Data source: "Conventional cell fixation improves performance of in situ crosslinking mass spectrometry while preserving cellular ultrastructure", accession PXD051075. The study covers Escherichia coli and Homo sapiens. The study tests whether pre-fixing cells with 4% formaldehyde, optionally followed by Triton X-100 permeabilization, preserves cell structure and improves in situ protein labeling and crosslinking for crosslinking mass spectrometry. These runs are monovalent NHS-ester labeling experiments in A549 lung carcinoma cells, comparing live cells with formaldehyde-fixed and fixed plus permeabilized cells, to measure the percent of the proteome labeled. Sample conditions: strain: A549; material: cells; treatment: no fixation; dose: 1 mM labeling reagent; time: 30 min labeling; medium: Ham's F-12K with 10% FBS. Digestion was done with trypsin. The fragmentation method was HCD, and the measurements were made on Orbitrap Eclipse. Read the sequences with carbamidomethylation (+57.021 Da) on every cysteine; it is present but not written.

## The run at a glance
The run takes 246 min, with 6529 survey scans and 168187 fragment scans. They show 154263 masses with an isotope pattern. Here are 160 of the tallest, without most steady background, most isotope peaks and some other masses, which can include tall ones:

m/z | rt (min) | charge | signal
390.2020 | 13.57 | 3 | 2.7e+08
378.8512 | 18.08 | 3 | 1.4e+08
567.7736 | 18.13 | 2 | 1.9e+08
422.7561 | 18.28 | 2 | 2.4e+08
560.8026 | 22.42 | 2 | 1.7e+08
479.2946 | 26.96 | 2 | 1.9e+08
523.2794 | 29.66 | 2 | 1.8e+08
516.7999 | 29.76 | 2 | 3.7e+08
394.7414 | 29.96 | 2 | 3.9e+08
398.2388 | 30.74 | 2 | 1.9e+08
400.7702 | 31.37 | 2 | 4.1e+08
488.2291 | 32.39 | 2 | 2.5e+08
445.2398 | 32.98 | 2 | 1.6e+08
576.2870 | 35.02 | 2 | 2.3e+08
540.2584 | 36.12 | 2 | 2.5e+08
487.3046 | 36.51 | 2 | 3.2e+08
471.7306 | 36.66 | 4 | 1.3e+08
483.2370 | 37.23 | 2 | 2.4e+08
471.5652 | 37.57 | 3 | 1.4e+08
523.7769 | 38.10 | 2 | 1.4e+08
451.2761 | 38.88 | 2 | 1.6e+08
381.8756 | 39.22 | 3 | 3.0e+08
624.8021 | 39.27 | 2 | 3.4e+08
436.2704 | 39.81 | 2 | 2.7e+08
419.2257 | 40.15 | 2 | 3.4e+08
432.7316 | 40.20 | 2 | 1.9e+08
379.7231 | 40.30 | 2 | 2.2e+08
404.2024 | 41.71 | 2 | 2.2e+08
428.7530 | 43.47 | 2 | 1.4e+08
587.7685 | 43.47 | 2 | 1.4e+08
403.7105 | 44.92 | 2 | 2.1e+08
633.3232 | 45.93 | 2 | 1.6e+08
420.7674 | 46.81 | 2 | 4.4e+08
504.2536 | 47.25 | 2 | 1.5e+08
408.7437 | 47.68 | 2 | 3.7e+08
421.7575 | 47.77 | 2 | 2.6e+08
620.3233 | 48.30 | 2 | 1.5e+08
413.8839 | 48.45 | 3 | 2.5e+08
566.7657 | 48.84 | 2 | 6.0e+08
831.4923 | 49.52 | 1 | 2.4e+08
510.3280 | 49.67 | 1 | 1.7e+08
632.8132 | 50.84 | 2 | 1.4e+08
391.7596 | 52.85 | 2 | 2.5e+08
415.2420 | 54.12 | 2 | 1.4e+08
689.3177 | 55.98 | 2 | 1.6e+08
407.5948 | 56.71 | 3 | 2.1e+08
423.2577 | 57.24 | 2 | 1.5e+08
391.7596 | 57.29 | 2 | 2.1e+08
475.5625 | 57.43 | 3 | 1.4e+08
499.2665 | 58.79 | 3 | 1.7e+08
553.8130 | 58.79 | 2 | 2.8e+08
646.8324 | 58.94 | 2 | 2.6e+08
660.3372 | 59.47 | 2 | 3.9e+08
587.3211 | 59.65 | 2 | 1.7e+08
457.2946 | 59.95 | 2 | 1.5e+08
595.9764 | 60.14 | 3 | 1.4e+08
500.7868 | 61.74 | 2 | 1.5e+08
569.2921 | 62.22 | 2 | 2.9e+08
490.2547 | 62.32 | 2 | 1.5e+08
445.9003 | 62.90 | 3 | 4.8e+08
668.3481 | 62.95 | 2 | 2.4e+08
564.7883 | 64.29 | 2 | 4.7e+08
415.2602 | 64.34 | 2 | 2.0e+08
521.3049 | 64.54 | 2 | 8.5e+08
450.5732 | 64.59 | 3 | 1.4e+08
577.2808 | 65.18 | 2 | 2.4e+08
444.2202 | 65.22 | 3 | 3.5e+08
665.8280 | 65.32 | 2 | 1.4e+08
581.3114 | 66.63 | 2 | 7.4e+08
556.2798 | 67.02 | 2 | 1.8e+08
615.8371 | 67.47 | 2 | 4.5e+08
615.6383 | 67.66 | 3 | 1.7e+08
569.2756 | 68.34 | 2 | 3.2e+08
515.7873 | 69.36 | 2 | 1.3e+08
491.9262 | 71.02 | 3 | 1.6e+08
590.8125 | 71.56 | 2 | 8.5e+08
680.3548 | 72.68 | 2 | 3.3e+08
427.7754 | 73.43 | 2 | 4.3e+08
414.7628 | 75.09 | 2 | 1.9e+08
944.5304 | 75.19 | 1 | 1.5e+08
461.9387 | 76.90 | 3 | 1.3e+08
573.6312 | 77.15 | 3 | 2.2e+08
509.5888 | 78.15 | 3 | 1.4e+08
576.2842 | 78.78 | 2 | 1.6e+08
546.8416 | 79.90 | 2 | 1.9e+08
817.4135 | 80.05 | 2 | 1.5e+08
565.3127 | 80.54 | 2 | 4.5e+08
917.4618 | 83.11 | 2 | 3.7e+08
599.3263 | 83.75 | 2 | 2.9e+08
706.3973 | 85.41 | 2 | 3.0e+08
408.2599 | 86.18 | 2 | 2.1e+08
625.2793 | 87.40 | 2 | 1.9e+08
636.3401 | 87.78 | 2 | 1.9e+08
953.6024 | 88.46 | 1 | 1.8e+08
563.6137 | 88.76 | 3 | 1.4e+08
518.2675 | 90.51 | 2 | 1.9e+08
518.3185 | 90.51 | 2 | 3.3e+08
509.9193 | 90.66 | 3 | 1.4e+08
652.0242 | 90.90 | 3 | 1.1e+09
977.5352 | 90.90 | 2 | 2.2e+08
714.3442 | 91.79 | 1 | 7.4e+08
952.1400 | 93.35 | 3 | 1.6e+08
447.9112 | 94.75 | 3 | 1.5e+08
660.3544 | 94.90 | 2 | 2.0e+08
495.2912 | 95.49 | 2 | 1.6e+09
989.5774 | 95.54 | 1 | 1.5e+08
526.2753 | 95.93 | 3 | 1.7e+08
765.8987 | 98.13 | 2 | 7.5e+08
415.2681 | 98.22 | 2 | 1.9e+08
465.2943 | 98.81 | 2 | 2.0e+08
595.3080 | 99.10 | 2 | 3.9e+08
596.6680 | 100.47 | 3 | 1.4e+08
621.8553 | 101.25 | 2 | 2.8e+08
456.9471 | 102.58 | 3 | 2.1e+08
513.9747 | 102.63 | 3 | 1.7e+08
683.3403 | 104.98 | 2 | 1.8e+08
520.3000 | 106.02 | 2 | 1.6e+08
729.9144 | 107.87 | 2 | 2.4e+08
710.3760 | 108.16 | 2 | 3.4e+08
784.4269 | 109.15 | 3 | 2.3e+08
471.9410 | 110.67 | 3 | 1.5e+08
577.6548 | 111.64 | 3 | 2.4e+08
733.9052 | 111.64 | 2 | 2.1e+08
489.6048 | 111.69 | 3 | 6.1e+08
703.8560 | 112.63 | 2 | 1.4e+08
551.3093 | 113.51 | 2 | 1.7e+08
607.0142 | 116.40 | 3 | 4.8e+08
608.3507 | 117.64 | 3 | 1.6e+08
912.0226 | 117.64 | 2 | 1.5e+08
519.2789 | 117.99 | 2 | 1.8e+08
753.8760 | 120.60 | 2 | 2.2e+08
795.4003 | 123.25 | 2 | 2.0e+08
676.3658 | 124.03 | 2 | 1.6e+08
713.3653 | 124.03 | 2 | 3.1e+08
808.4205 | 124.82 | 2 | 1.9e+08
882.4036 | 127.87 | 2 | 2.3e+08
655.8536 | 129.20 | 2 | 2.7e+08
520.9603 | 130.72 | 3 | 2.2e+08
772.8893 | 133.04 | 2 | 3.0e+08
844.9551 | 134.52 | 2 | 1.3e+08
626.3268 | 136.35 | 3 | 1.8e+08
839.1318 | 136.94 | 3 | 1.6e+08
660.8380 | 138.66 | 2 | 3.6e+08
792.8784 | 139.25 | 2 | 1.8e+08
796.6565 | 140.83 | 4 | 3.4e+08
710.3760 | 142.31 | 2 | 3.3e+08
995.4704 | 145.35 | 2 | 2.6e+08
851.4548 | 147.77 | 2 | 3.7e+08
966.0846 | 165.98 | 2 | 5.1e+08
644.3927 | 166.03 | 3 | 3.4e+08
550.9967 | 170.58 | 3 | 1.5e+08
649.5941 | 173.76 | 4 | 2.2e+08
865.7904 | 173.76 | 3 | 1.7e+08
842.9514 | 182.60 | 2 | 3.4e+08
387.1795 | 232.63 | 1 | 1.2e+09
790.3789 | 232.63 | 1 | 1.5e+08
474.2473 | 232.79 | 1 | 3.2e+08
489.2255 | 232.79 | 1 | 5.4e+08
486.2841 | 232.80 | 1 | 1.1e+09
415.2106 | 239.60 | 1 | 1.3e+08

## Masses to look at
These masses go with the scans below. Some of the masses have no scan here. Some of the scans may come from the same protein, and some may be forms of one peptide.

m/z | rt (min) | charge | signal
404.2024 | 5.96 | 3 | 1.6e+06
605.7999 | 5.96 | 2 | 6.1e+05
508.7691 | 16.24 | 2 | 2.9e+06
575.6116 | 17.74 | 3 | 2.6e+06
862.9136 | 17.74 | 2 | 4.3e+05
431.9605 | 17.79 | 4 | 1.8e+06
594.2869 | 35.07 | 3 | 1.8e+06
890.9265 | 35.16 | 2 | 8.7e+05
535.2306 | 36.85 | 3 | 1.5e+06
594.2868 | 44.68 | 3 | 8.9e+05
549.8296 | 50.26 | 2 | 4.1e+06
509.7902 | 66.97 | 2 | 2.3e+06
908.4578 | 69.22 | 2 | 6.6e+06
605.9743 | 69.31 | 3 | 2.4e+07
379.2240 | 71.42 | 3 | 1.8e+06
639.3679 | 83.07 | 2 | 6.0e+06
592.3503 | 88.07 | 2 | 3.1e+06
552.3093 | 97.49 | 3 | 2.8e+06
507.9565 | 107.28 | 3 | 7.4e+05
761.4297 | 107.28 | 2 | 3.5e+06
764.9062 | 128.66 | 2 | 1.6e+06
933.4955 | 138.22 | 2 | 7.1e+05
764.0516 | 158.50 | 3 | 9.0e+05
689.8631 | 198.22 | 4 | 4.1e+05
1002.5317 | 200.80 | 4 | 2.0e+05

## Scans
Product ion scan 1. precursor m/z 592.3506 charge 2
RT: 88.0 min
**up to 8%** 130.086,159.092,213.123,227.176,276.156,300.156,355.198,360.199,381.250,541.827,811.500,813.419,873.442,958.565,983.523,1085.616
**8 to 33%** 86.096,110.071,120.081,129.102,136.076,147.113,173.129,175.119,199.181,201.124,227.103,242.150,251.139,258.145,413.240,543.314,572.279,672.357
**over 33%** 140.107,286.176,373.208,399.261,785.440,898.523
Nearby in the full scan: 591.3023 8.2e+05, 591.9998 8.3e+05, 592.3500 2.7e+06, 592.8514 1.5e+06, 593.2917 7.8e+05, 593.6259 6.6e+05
Ions assigned: y1 +K 147.113; y2 +E 276.156; y3 +P 373.208; y5 +GL 543.314; y6 +E 672.357; y7 +I 785.440; y8 +L 898.523; y9++ +K[Propionyl] 541.827; b2 +TK[Propionyl] 286.176; b3 +L 399.261; b7 811.500; y1-H2O 129.102; y1-NH3 130.086; y2-H2O 258.145; y3-H2O 355.198; b3-H2O 381.250; int(LI-CO) 199.181; int(PE) 227.103; int(LI) 227.176; int(IEG) 300.156; int(LIEG) 413.240; immonium L/I 86.096
Suggested sequence: TK[Propionyl]LIEGLPEK - 0.90
Source protein: Large ribosomal subunit protein mL37 (MRPL37, Q9BZE1)

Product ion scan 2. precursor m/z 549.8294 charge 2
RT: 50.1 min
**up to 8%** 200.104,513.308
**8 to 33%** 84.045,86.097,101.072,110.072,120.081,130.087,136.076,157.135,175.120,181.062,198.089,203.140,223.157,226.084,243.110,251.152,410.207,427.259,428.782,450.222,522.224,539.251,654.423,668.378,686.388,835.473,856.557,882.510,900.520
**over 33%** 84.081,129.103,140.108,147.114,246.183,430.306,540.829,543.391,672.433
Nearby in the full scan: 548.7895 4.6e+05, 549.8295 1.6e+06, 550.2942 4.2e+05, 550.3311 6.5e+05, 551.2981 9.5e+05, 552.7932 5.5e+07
Ions assigned: y1 +K 147.114; y2 +V 246.183; y3 +K[Propionyl] 430.306; y4 +L 543.391; y5 +E 672.433; y6 +K[Propionyl] 856.557; y6++ 428.782; b2 +QN 243.110; y1-H2O 129.103; y1-NH3 130.087; y5-H2O 654.423; b2-NH3 226.084; b3-NH3 410.207; b4-NH3 539.251; b6-H2O 835.473; a1 101.072; p-H2O++ 540.829; int(K[Propionyl]EL) 427.259; immonium E-H2O 84.045; immonium K-NH3 84.081; immonium L/I 86.097
Suggested sequence: QNK[Propionyl]ELK[Propionyl]VK - 0.90
Source protein: Myosin-9 (MYH9, P35579)

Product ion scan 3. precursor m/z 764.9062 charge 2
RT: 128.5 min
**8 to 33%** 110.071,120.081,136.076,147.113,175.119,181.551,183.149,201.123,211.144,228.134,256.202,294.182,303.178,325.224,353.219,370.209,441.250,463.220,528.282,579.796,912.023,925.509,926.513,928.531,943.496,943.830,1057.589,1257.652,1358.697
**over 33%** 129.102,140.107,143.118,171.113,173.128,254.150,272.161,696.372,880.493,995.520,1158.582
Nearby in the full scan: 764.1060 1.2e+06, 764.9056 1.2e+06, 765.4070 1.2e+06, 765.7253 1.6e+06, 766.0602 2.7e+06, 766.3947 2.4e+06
Ions assigned: y1 +K 147.113; y2 +F 294.182; y3 +F 441.250; y4 +S 528.282; y6 +PA 696.372; y7 +K[Propionyl] 880.493; y8 +D 995.520; y9 +Y 1158.582; y9++ 579.796; y10 +V 1257.652; y11 +T 1358.697; b2 +AV 171.113; b3 +T 272.161; y1-H2O 129.102; b3-H2O 254.150; b4-H2O 353.219; a2 143.118; int(VT-CO) 173.128; int(VT) 201.123; int(YDK[Propionyl]) 463.220; immonium F 120.081; immonium Y 136.076
Suggested sequence: AVTVYDK[Propionyl]PASFFK - 0.90
Source protein: Chitobiosyldiphosphodolichol beta-mannosyltransferase (ALG1, Q9BT22) (or a close relative)

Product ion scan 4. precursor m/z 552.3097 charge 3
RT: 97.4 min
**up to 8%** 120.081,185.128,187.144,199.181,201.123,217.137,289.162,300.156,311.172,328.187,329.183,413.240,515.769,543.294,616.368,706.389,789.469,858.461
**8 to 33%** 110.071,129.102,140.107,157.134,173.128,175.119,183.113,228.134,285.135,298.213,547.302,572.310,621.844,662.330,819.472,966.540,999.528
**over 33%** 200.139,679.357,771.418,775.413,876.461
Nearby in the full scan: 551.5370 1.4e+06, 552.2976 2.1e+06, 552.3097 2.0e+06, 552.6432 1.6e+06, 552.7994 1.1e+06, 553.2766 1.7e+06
Ions assigned: y1 +R 175.119; y8++ 515.769; y9++ +L 572.310; y10++ +V 621.844; y11++ +D 679.357; y12++ +K[Propionyl] 771.418; b2 +LK[Propionyl] 298.213; b3 +D 413.240; int(DVL) 328.187
Suggested sequence: LK[Propionyl]DVLLQVDDERR - 0.90
Source protein: Myosin-9 (MYH9, P35579)

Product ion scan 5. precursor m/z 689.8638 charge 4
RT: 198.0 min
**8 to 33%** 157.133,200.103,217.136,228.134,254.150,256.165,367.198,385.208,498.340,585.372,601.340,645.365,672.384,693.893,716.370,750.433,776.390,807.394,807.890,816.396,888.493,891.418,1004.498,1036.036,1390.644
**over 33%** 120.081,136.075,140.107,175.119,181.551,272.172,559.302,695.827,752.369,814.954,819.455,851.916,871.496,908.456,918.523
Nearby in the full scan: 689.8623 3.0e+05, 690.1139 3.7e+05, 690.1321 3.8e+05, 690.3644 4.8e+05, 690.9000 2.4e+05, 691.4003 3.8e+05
Ions assigned: y1 +R 175.119; y6 776.390; y7 +D 891.418; y8 +L 1004.498; y11 +EEQ 1390.644; y11++ 695.827; y12++ +L 752.369; y13++ +Q 816.396; y14++ +A 851.916; y15++ +I 908.456; y17++ +AK[Propionyl] 1036.036; y13-H2O++ 807.394; y13-NH3++ 807.890; b3-H2O 254.150; int(EAK[Propionyl]-H2O) 367.198; int(EAK[Propionyl]) 385.208
Suggested sequence: ASITALEAK[Propionyl]IAQLEEQLDNETKER - 0.40
Source protein: Myosin-9 (MYH9, P35579), if the peptide is right

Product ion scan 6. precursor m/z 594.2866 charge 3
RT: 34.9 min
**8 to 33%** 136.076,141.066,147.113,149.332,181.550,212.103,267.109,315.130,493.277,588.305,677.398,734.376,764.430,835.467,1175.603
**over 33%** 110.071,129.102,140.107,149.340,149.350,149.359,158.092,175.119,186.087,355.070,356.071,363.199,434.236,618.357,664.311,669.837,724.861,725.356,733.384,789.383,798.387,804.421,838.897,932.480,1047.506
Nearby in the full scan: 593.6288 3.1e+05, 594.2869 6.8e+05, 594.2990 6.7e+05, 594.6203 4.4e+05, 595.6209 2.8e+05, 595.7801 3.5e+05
Ions assigned: y1 +R 175.119; y3 +ST 363.199; y4 +A 434.236; y5 +K[Propionyl] 618.357; y6 +D 733.384; y7 +A 804.421; y8 +Q 932.480; y9 +D 1047.506; y10 +K 1175.603; y10++ 588.305; y11++ +Y 669.837; y13++ +EQ 798.387; b2 +NA 186.087; b3 +E 315.130; y12-H2O++ 724.861; y12-NH3++ 725.356; y13-H2O++ 789.383; a2 158.092; immonium Y 136.076
Suggested sequence: NAEQYKDQADK[Propionyl]ASTR - 0.90
Source protein: Myosin-9 (MYH9, P35579)

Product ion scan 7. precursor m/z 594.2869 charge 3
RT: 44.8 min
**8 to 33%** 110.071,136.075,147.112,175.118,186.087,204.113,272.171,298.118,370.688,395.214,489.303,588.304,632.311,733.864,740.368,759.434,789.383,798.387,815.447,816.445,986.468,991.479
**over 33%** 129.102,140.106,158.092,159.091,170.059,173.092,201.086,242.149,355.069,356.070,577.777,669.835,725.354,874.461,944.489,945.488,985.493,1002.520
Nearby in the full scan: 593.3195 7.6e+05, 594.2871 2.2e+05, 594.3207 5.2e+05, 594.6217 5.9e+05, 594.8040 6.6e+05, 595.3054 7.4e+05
Ions assigned: y1 +R 175.118; y9 991.479; y10++ +K[Propionyl] 588.304; y11++ +Y 669.835; y12++ +Q 733.864; y13++ +E 798.387; b2 +NA 186.087; y12-NH3++ 725.354; y13-H2O++ 789.383; a2 158.092; immonium Y 136.075
Suggested sequence: NAEQYK[Propionyl]DQADKASTR - 0.40
Source protein: Myosin-9 (MYH9, P35579), if the peptide is right

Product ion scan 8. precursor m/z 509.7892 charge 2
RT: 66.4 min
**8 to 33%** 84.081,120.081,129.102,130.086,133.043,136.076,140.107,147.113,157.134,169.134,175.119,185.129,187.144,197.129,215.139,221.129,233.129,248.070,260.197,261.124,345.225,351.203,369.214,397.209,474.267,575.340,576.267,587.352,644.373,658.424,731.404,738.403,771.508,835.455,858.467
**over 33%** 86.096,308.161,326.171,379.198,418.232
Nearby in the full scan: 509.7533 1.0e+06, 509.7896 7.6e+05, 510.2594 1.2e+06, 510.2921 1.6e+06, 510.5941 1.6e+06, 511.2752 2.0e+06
Ions assigned: y1 +R 175.119; y5 658.424; y6 +I 771.508; b2 +SC 248.070; immonium L/I 86.096; immonium C(cam) 133.043
Suggested sequence: SCISVLK[Propionyl]R - 0.35
Source protein: E3 ubiquitin-protein ligase TRIM47 (TRIM47, Q96LD4), if the peptide is right

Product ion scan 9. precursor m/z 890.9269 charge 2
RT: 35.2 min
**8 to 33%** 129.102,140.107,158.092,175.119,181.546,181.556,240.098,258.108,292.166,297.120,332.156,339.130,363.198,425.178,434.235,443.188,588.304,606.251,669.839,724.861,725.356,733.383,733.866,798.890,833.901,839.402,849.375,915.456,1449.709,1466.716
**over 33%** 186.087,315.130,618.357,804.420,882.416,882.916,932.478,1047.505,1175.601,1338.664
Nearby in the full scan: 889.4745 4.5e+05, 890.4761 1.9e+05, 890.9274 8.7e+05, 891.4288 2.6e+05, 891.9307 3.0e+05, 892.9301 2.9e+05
The same neutral mass as scan 6, at another charge and at about the same time. Shared peaks include scan 6's y5, y6, y7, y8, y9, y10, y10++ and y11++.
Ions assigned: y1 +R 175.119; y3 +ST 363.198; y4 +A 434.235; y5 +K[Propionyl] 618.357; y6 +D 733.383; y7 +A 804.420; y8 +Q 932.478; y9 +D 1047.505; y10 +K 1175.601; y10++ 588.304; y11 +Y 1338.664; y11++ 669.839; y12 +Q 1466.716; y12++ 733.866; y14++ +AE 833.901; b2 +NA 186.087; b3 +E 315.130; b4 +Q 443.188; b5 +Y 606.251; b7 +KD 849.375; y8-NH3 915.456; y12-H2O++ 724.861; y12-NH3++ 725.356; b3-H2O 297.120; b4-H2O 425.178; a2 158.092; p-NH3++ 882.416; int(EQ-H2O) 240.098; int(EQ) 258.108; int(YK) 292.166; p-NH3++ isotope 882.916
Suggested sequence: NAEQYKDQADK[Propionyl]ASTR - 0.90
Source protein: Myosin-9 (MYH9, P35579)

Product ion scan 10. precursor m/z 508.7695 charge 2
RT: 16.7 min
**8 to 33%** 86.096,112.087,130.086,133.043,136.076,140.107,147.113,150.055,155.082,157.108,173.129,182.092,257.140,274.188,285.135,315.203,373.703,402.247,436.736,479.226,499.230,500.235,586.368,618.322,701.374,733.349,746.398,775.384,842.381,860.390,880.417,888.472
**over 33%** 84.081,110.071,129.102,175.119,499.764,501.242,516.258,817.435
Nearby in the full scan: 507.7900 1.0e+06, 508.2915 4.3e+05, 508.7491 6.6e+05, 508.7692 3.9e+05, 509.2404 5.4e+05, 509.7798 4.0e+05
Ions assigned: y1 +R 175.119; y2 +V 274.188; y3 +Q 402.247; y4 +K[Propionyl] 586.368; y5 +C 746.398; y5++ 373.703; y6 +A 817.435; y7 +A 888.472; y1-H2O 157.108; b2-H2O 182.092; p-H2O++ 499.764; immonium R-NH3 112.087; immonium C(cam) 133.043
Suggested sequence: QAACK[Propionyl]QVR - 0.90
Source protein: Myosin-9 (MYH9, P35579)

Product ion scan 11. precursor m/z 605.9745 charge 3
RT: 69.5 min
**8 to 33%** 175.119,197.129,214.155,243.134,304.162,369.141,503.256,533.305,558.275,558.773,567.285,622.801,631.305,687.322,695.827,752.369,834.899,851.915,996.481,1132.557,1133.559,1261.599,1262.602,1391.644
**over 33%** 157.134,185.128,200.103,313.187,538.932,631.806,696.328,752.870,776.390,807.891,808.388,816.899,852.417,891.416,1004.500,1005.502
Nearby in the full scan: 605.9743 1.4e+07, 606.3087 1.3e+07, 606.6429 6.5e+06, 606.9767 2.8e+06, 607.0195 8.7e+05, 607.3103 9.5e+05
Ions assigned: y1 +R 175.119; y2 +E 304.162; y4 +TK 533.305; y6 +NE 776.390; y7 +D 891.416; y8 +L 1004.500; y9 +Q 1132.557; y10 +E 1261.599; y10++ 631.305; y11++ +E 695.827; y12++ +L 752.369; y14++ +AQ 851.915; b2 +IA 185.128; b3 +Q 313.187; y9-NH3++ 558.275; y13-NH3++ 807.891; a2 157.134; int(AQ) 200.103; int(LE) 243.134; y9-NH3++ isotope 558.773; y13-NH3++ isotope 808.388; y8 isotope 1005.502
Suggested sequence: IAQLEEQLDNETKER - 0.99
Source protein: Myosin-9 (MYH9, P35579)

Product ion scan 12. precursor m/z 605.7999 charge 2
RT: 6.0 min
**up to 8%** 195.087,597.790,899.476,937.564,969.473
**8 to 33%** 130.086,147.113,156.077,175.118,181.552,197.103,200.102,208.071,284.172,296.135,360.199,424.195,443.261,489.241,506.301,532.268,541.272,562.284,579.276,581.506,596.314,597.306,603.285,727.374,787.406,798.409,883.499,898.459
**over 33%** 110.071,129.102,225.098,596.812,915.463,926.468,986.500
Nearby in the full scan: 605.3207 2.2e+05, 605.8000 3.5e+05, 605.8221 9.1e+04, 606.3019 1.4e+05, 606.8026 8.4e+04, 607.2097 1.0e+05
Ions assigned: y1 +R 175.118; y3 +NA 360.199; y4 +E 489.241; y5 +N 603.285; y6 +K[Propionyl] 787.406; y7 +Q 915.463; y8 +A 986.500; y9++ +H 562.284; b2 +SH 225.098; b3 +A 296.135; b4 +Q 424.195; y8-NH3 969.473; a2 197.103; int(AQ) 200.102; immonium H 110.071
Suggested sequence: SHAQK[Propionyl]NENAR - 0.90
Source protein: Myosin-9 (MYH9, P35579)

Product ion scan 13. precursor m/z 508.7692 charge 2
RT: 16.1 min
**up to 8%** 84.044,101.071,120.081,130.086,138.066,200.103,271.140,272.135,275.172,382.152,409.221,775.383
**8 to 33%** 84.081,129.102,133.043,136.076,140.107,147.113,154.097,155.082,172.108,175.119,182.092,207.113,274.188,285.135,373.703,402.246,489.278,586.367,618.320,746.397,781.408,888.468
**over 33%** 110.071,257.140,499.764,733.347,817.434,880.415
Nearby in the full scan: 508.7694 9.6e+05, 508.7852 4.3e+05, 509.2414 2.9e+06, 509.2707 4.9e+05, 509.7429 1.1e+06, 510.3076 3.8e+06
The same precursor as scan 10. The peaks in common include that scan's y1, y2, y3, y4, y5, y5++, y6 and y7.
Ions assigned: y1 +R 175.119; y2 +V 274.188; y3 +Q 402.246; y4 +K[Propionyl] 586.367; y5 +C 746.397; y5++ 373.703; y6 +A 817.434; y6++ 409.221; y7 +A 888.468; b2 +QA 200.103; b3 +A 271.140; b2-H2O 182.092; a1 101.071; a2 172.108; p-H2O++ 499.764; immonium Q-NH3 84.044; immonium C(cam) 133.043
Suggested sequence: QAACK[Propionyl]QVR - 0.90
Source protein: Myosin-9 (MYH9, P35579)

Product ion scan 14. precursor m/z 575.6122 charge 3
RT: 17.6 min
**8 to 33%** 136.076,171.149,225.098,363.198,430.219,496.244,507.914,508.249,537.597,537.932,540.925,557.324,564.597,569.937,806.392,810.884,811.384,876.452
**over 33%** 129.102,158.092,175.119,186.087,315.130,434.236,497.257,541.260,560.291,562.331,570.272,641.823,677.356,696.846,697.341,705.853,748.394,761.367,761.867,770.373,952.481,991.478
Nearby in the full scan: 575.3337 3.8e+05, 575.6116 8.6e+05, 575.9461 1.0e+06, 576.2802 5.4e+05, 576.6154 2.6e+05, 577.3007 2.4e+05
Compared with scan 6, this peptide measures about 56.02 Da lighter. Shared peaks include scan 6's b2, b3, y1, y3 and y4. Moved by the same mass: that scan's y5 to 562.331, y6 to 677.356, y7 to 748.394, y8 to 876.452, y9 to 991.478.
Ions assigned: y1 +R 175.119; y3 +ST 363.198; y4 +A 434.236; y5 +K 562.331; y6 +D 677.356; y7 +A 748.394; y8 +Q 876.452; y9 +D 991.478; y9++ 496.244; y10++ +K 560.291; y11++ +Y 641.823; y12++ +Q 705.853; y13++ +E 770.373; y14+++ +A 537.597; b2 +NA 186.087; b3 +E 315.130; y8-NH3++ 430.219; y12-H2O++ 696.846; y12-NH3++ 697.341; y13-H2O++ 761.367; y13-NH3++ 761.867; a2 158.092; p-NH3+++ 569.937; immonium Y 136.076; y14+++ isotope 537.932; p-NH3+++ isotope 570.272
Suggested sequence: NAEQYKDQADKASTR - 0.99
Source protein: Myosin-9 (MYH9, P35579)

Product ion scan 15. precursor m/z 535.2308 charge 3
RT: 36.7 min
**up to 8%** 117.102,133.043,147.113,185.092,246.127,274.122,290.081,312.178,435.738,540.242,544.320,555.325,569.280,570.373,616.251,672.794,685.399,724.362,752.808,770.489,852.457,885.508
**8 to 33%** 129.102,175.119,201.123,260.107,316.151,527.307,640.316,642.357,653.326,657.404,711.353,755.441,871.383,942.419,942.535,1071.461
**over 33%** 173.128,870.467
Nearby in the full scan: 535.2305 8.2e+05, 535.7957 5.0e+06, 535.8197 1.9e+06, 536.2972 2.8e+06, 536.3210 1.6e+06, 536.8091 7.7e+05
Ions assigned: y1 +R 175.119; y2 +H 312.178; y4 +QE 569.280; y5 +A 640.316; y6 +A 711.353; y7 +C 871.383; y8 +A 942.419; y9 +E 1071.461; y10++ +C 616.251; y11++ +L 672.794; y12++ +C 752.808; b2 +VC 260.107; immonium C(cam) 133.043
Suggested sequence: VCLCEACAAQEHR - 0.99
Source protein: E3 ubiquitin-protein ligase TRIM47 (TRIM47, Q96LD4)
Probable second peptide in the scan: TVDLSSHLAK, charge 2, m/z 535.80; its peaks: y1 147.113; b2 201.123; b3 316.151; y5 555.325; y6 642.357; y7 755.441; y8 870.467

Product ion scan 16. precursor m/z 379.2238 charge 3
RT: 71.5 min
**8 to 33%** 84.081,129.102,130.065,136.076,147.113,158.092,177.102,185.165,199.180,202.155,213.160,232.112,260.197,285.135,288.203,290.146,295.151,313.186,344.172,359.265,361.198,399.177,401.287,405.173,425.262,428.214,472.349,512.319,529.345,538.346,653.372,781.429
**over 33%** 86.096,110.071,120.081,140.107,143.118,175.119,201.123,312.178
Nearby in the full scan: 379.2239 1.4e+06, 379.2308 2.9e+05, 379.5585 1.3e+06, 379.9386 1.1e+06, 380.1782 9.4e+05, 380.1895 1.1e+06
Ions assigned: y1 +R 175.119; y2 +H 312.178; y3 +I 425.262; y4 +L 538.346; y5 +D 653.372; y6 +Q 781.429; y1-NH3 158.092; y2-NH3 295.151; a2 143.118; int(K[Propionyl]Q) 313.186; int(K[Propionyl]QD) 428.214; immonium L/I 86.096; immonium H 110.071
Suggested sequence: GIK[Propionyl]QDLIHR - 0.90
Source protein: SAP domain-containing ribonucleoprotein (SARNP, P82979)

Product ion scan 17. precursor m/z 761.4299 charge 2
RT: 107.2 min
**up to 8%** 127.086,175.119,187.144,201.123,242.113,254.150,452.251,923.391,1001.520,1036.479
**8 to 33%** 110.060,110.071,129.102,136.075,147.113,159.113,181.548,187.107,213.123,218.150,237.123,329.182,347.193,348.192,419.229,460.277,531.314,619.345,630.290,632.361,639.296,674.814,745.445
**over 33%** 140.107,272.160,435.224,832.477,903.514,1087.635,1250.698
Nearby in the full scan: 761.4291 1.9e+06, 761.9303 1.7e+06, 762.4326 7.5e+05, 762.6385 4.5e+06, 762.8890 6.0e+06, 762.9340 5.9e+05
Ions assigned: y1 +K 147.113; y2 +A 218.150; y3 +E 347.193; y4 +L 460.277; y5 +A 531.314; y6 +T 632.361; y7 +I 745.445; y8 +S 832.477; y9 +A 903.514; y10 +K[Propionyl] 1087.635; y11 +Y 1250.698; b2 +SK[Propionyl] 272.160; b3 +Y 435.224; b4 +K[Propionyl] 619.345; y1-H2O 129.102; y2-NH3 201.123; y3-H2O 329.182; b2-H2O 254.150; int(K[Propionyl]Y) 348.192; int(YK[Propionyl]A) 419.229; immonium Y 136.075
Suggested sequence: SK[Propionyl]YK[Propionyl]ASITALEAK - 0.90
Source protein: Myosin-9 (MYH9, P35579)

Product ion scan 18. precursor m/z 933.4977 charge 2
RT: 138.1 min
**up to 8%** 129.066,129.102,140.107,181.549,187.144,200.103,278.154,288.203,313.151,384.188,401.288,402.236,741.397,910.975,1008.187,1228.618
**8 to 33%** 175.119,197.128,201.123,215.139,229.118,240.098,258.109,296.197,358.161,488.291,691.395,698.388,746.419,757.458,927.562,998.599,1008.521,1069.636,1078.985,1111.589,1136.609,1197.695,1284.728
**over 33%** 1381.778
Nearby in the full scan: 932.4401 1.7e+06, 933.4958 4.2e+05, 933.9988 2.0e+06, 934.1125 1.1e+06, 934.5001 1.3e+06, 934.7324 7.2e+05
Ions assigned: y5 698.388; y9 1136.609; b2 +IT 215.139; y1-H2O 129.102; b2-H2O 197.128; a2 187.144
Suggested sequence: ITLECLPQNVGFYK[Propionyl]K - 0.30 or ITLECLPQNVGFYKK[Propionyl] - 0.10
Too few site-determining ions to place the modification firmly.
Source protein: Glucosamine 6-phosphate N-acetyltransferase (GNPNAT1, Q96EK6), if the peptide is right

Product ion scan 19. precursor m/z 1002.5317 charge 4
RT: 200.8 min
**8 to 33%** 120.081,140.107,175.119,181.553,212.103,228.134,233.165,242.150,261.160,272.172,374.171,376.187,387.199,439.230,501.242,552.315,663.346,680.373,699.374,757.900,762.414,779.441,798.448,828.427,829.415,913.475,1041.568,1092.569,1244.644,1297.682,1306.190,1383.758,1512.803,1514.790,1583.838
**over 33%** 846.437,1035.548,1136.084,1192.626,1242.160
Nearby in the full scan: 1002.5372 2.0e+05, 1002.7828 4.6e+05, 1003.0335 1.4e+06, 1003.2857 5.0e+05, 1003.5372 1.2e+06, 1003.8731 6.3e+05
Ions assigned: none made
Suggested sequence: no reliable match

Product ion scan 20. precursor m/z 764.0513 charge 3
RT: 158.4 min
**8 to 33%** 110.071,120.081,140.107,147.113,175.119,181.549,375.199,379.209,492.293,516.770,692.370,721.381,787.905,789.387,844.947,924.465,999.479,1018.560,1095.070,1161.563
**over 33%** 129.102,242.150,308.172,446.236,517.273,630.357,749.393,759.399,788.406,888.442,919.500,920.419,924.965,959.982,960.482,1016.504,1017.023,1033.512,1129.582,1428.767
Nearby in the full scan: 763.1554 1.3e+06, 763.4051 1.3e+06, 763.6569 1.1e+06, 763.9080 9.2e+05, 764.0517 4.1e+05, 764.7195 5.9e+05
Ions assigned: y1 +R 175.119; y3 +AE 375.199; y4 +A 446.236; y5 +A 517.273; y6 +L 630.357; y7 +E 759.399; y8 +E 888.442; y9 +Q 1016.504; y10 +L 1129.582; b7 789.387; b8 +M 920.419; b9 +I 1033.512; b10 +Q 1161.563; y9-NH3 999.479
Suggested sequence: LKSMEAEMIQLQEELAAAER - 0.99
Source protein: Myosin-9 (MYH9, P35579)

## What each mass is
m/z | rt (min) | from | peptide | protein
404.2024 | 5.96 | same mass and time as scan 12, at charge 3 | SHAQK[Propionyl]NENAR | MYH9
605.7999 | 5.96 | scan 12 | SHAQK[Propionyl]NENAR | MYH9
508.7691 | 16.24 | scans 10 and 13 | QAACK[Propionyl]QVR | MYH9
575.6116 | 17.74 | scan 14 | NAEQYKDQADKASTR | MYH9
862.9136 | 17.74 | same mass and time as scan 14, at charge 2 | NAEQYKDQADKASTR | MYH9
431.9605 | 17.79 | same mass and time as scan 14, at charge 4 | NAEQYKDQADKASTR | MYH9
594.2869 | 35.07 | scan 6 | NAEQYKDQADK[Propionyl]ASTR | MYH9
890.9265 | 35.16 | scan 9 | NAEQYKDQADK[Propionyl]ASTR | MYH9
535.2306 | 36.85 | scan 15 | VCLCEACAAQEHR | TRIM47
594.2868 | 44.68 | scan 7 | NAEQYK[Propionyl]DQADKASTR (only a guess) | MYH9, if the peptide is right
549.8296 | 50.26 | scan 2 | QNK[Propionyl]ELK[Propionyl]VK | MYH9
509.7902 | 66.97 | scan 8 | SCISVLK[Propionyl]R (only a guess) | TRIM47, if the peptide is right
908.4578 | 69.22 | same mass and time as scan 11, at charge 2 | IAQLEEQLDNETKER | MYH9
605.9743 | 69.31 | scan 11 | IAQLEEQLDNETKER | MYH9
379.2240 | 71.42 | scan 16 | GIK[Propionyl]QDLIHR | SARNP
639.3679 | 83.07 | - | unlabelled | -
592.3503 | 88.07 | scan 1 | TK[Propionyl]LIEGLPEK | MRPL37
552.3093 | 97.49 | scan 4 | LK[Propionyl]DVLLQVDDERR | MYH9
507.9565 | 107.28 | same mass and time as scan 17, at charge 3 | SK[Propionyl]YK[Propionyl]ASITALEAK | MYH9
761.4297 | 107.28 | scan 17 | SK[Propionyl]YK[Propionyl]ASITALEAK | MYH9
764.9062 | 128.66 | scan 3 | AVTVYDK[Propionyl]PASFFK | ALG1 (or a close relative)
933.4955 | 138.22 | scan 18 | ITLECLPQNVGFYK[Propionyl]K (only a guess) | GNPNAT1, if the peptide is right
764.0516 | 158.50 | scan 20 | LKSMEAEMIQLQEELAAAER | MYH9
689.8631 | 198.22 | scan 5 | ASITALEAK[Propionyl]IAQLEEQLDNETKER (only a guess) | MYH9, if the peptide is right
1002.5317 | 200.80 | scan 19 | unlabelled | -

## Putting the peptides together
- Scans 2, 4, 6, 9, 10, 11, 12, 13, 14, 17 and 20: 8 peptides of Myosin-9 (MYH9, P35579). These scans cover residues 1675-1694, 1771-1780, 1786-1793, 1803-1838 and 1844-1871 of its 1960 residues. Scans 5 and 7 may belong here too.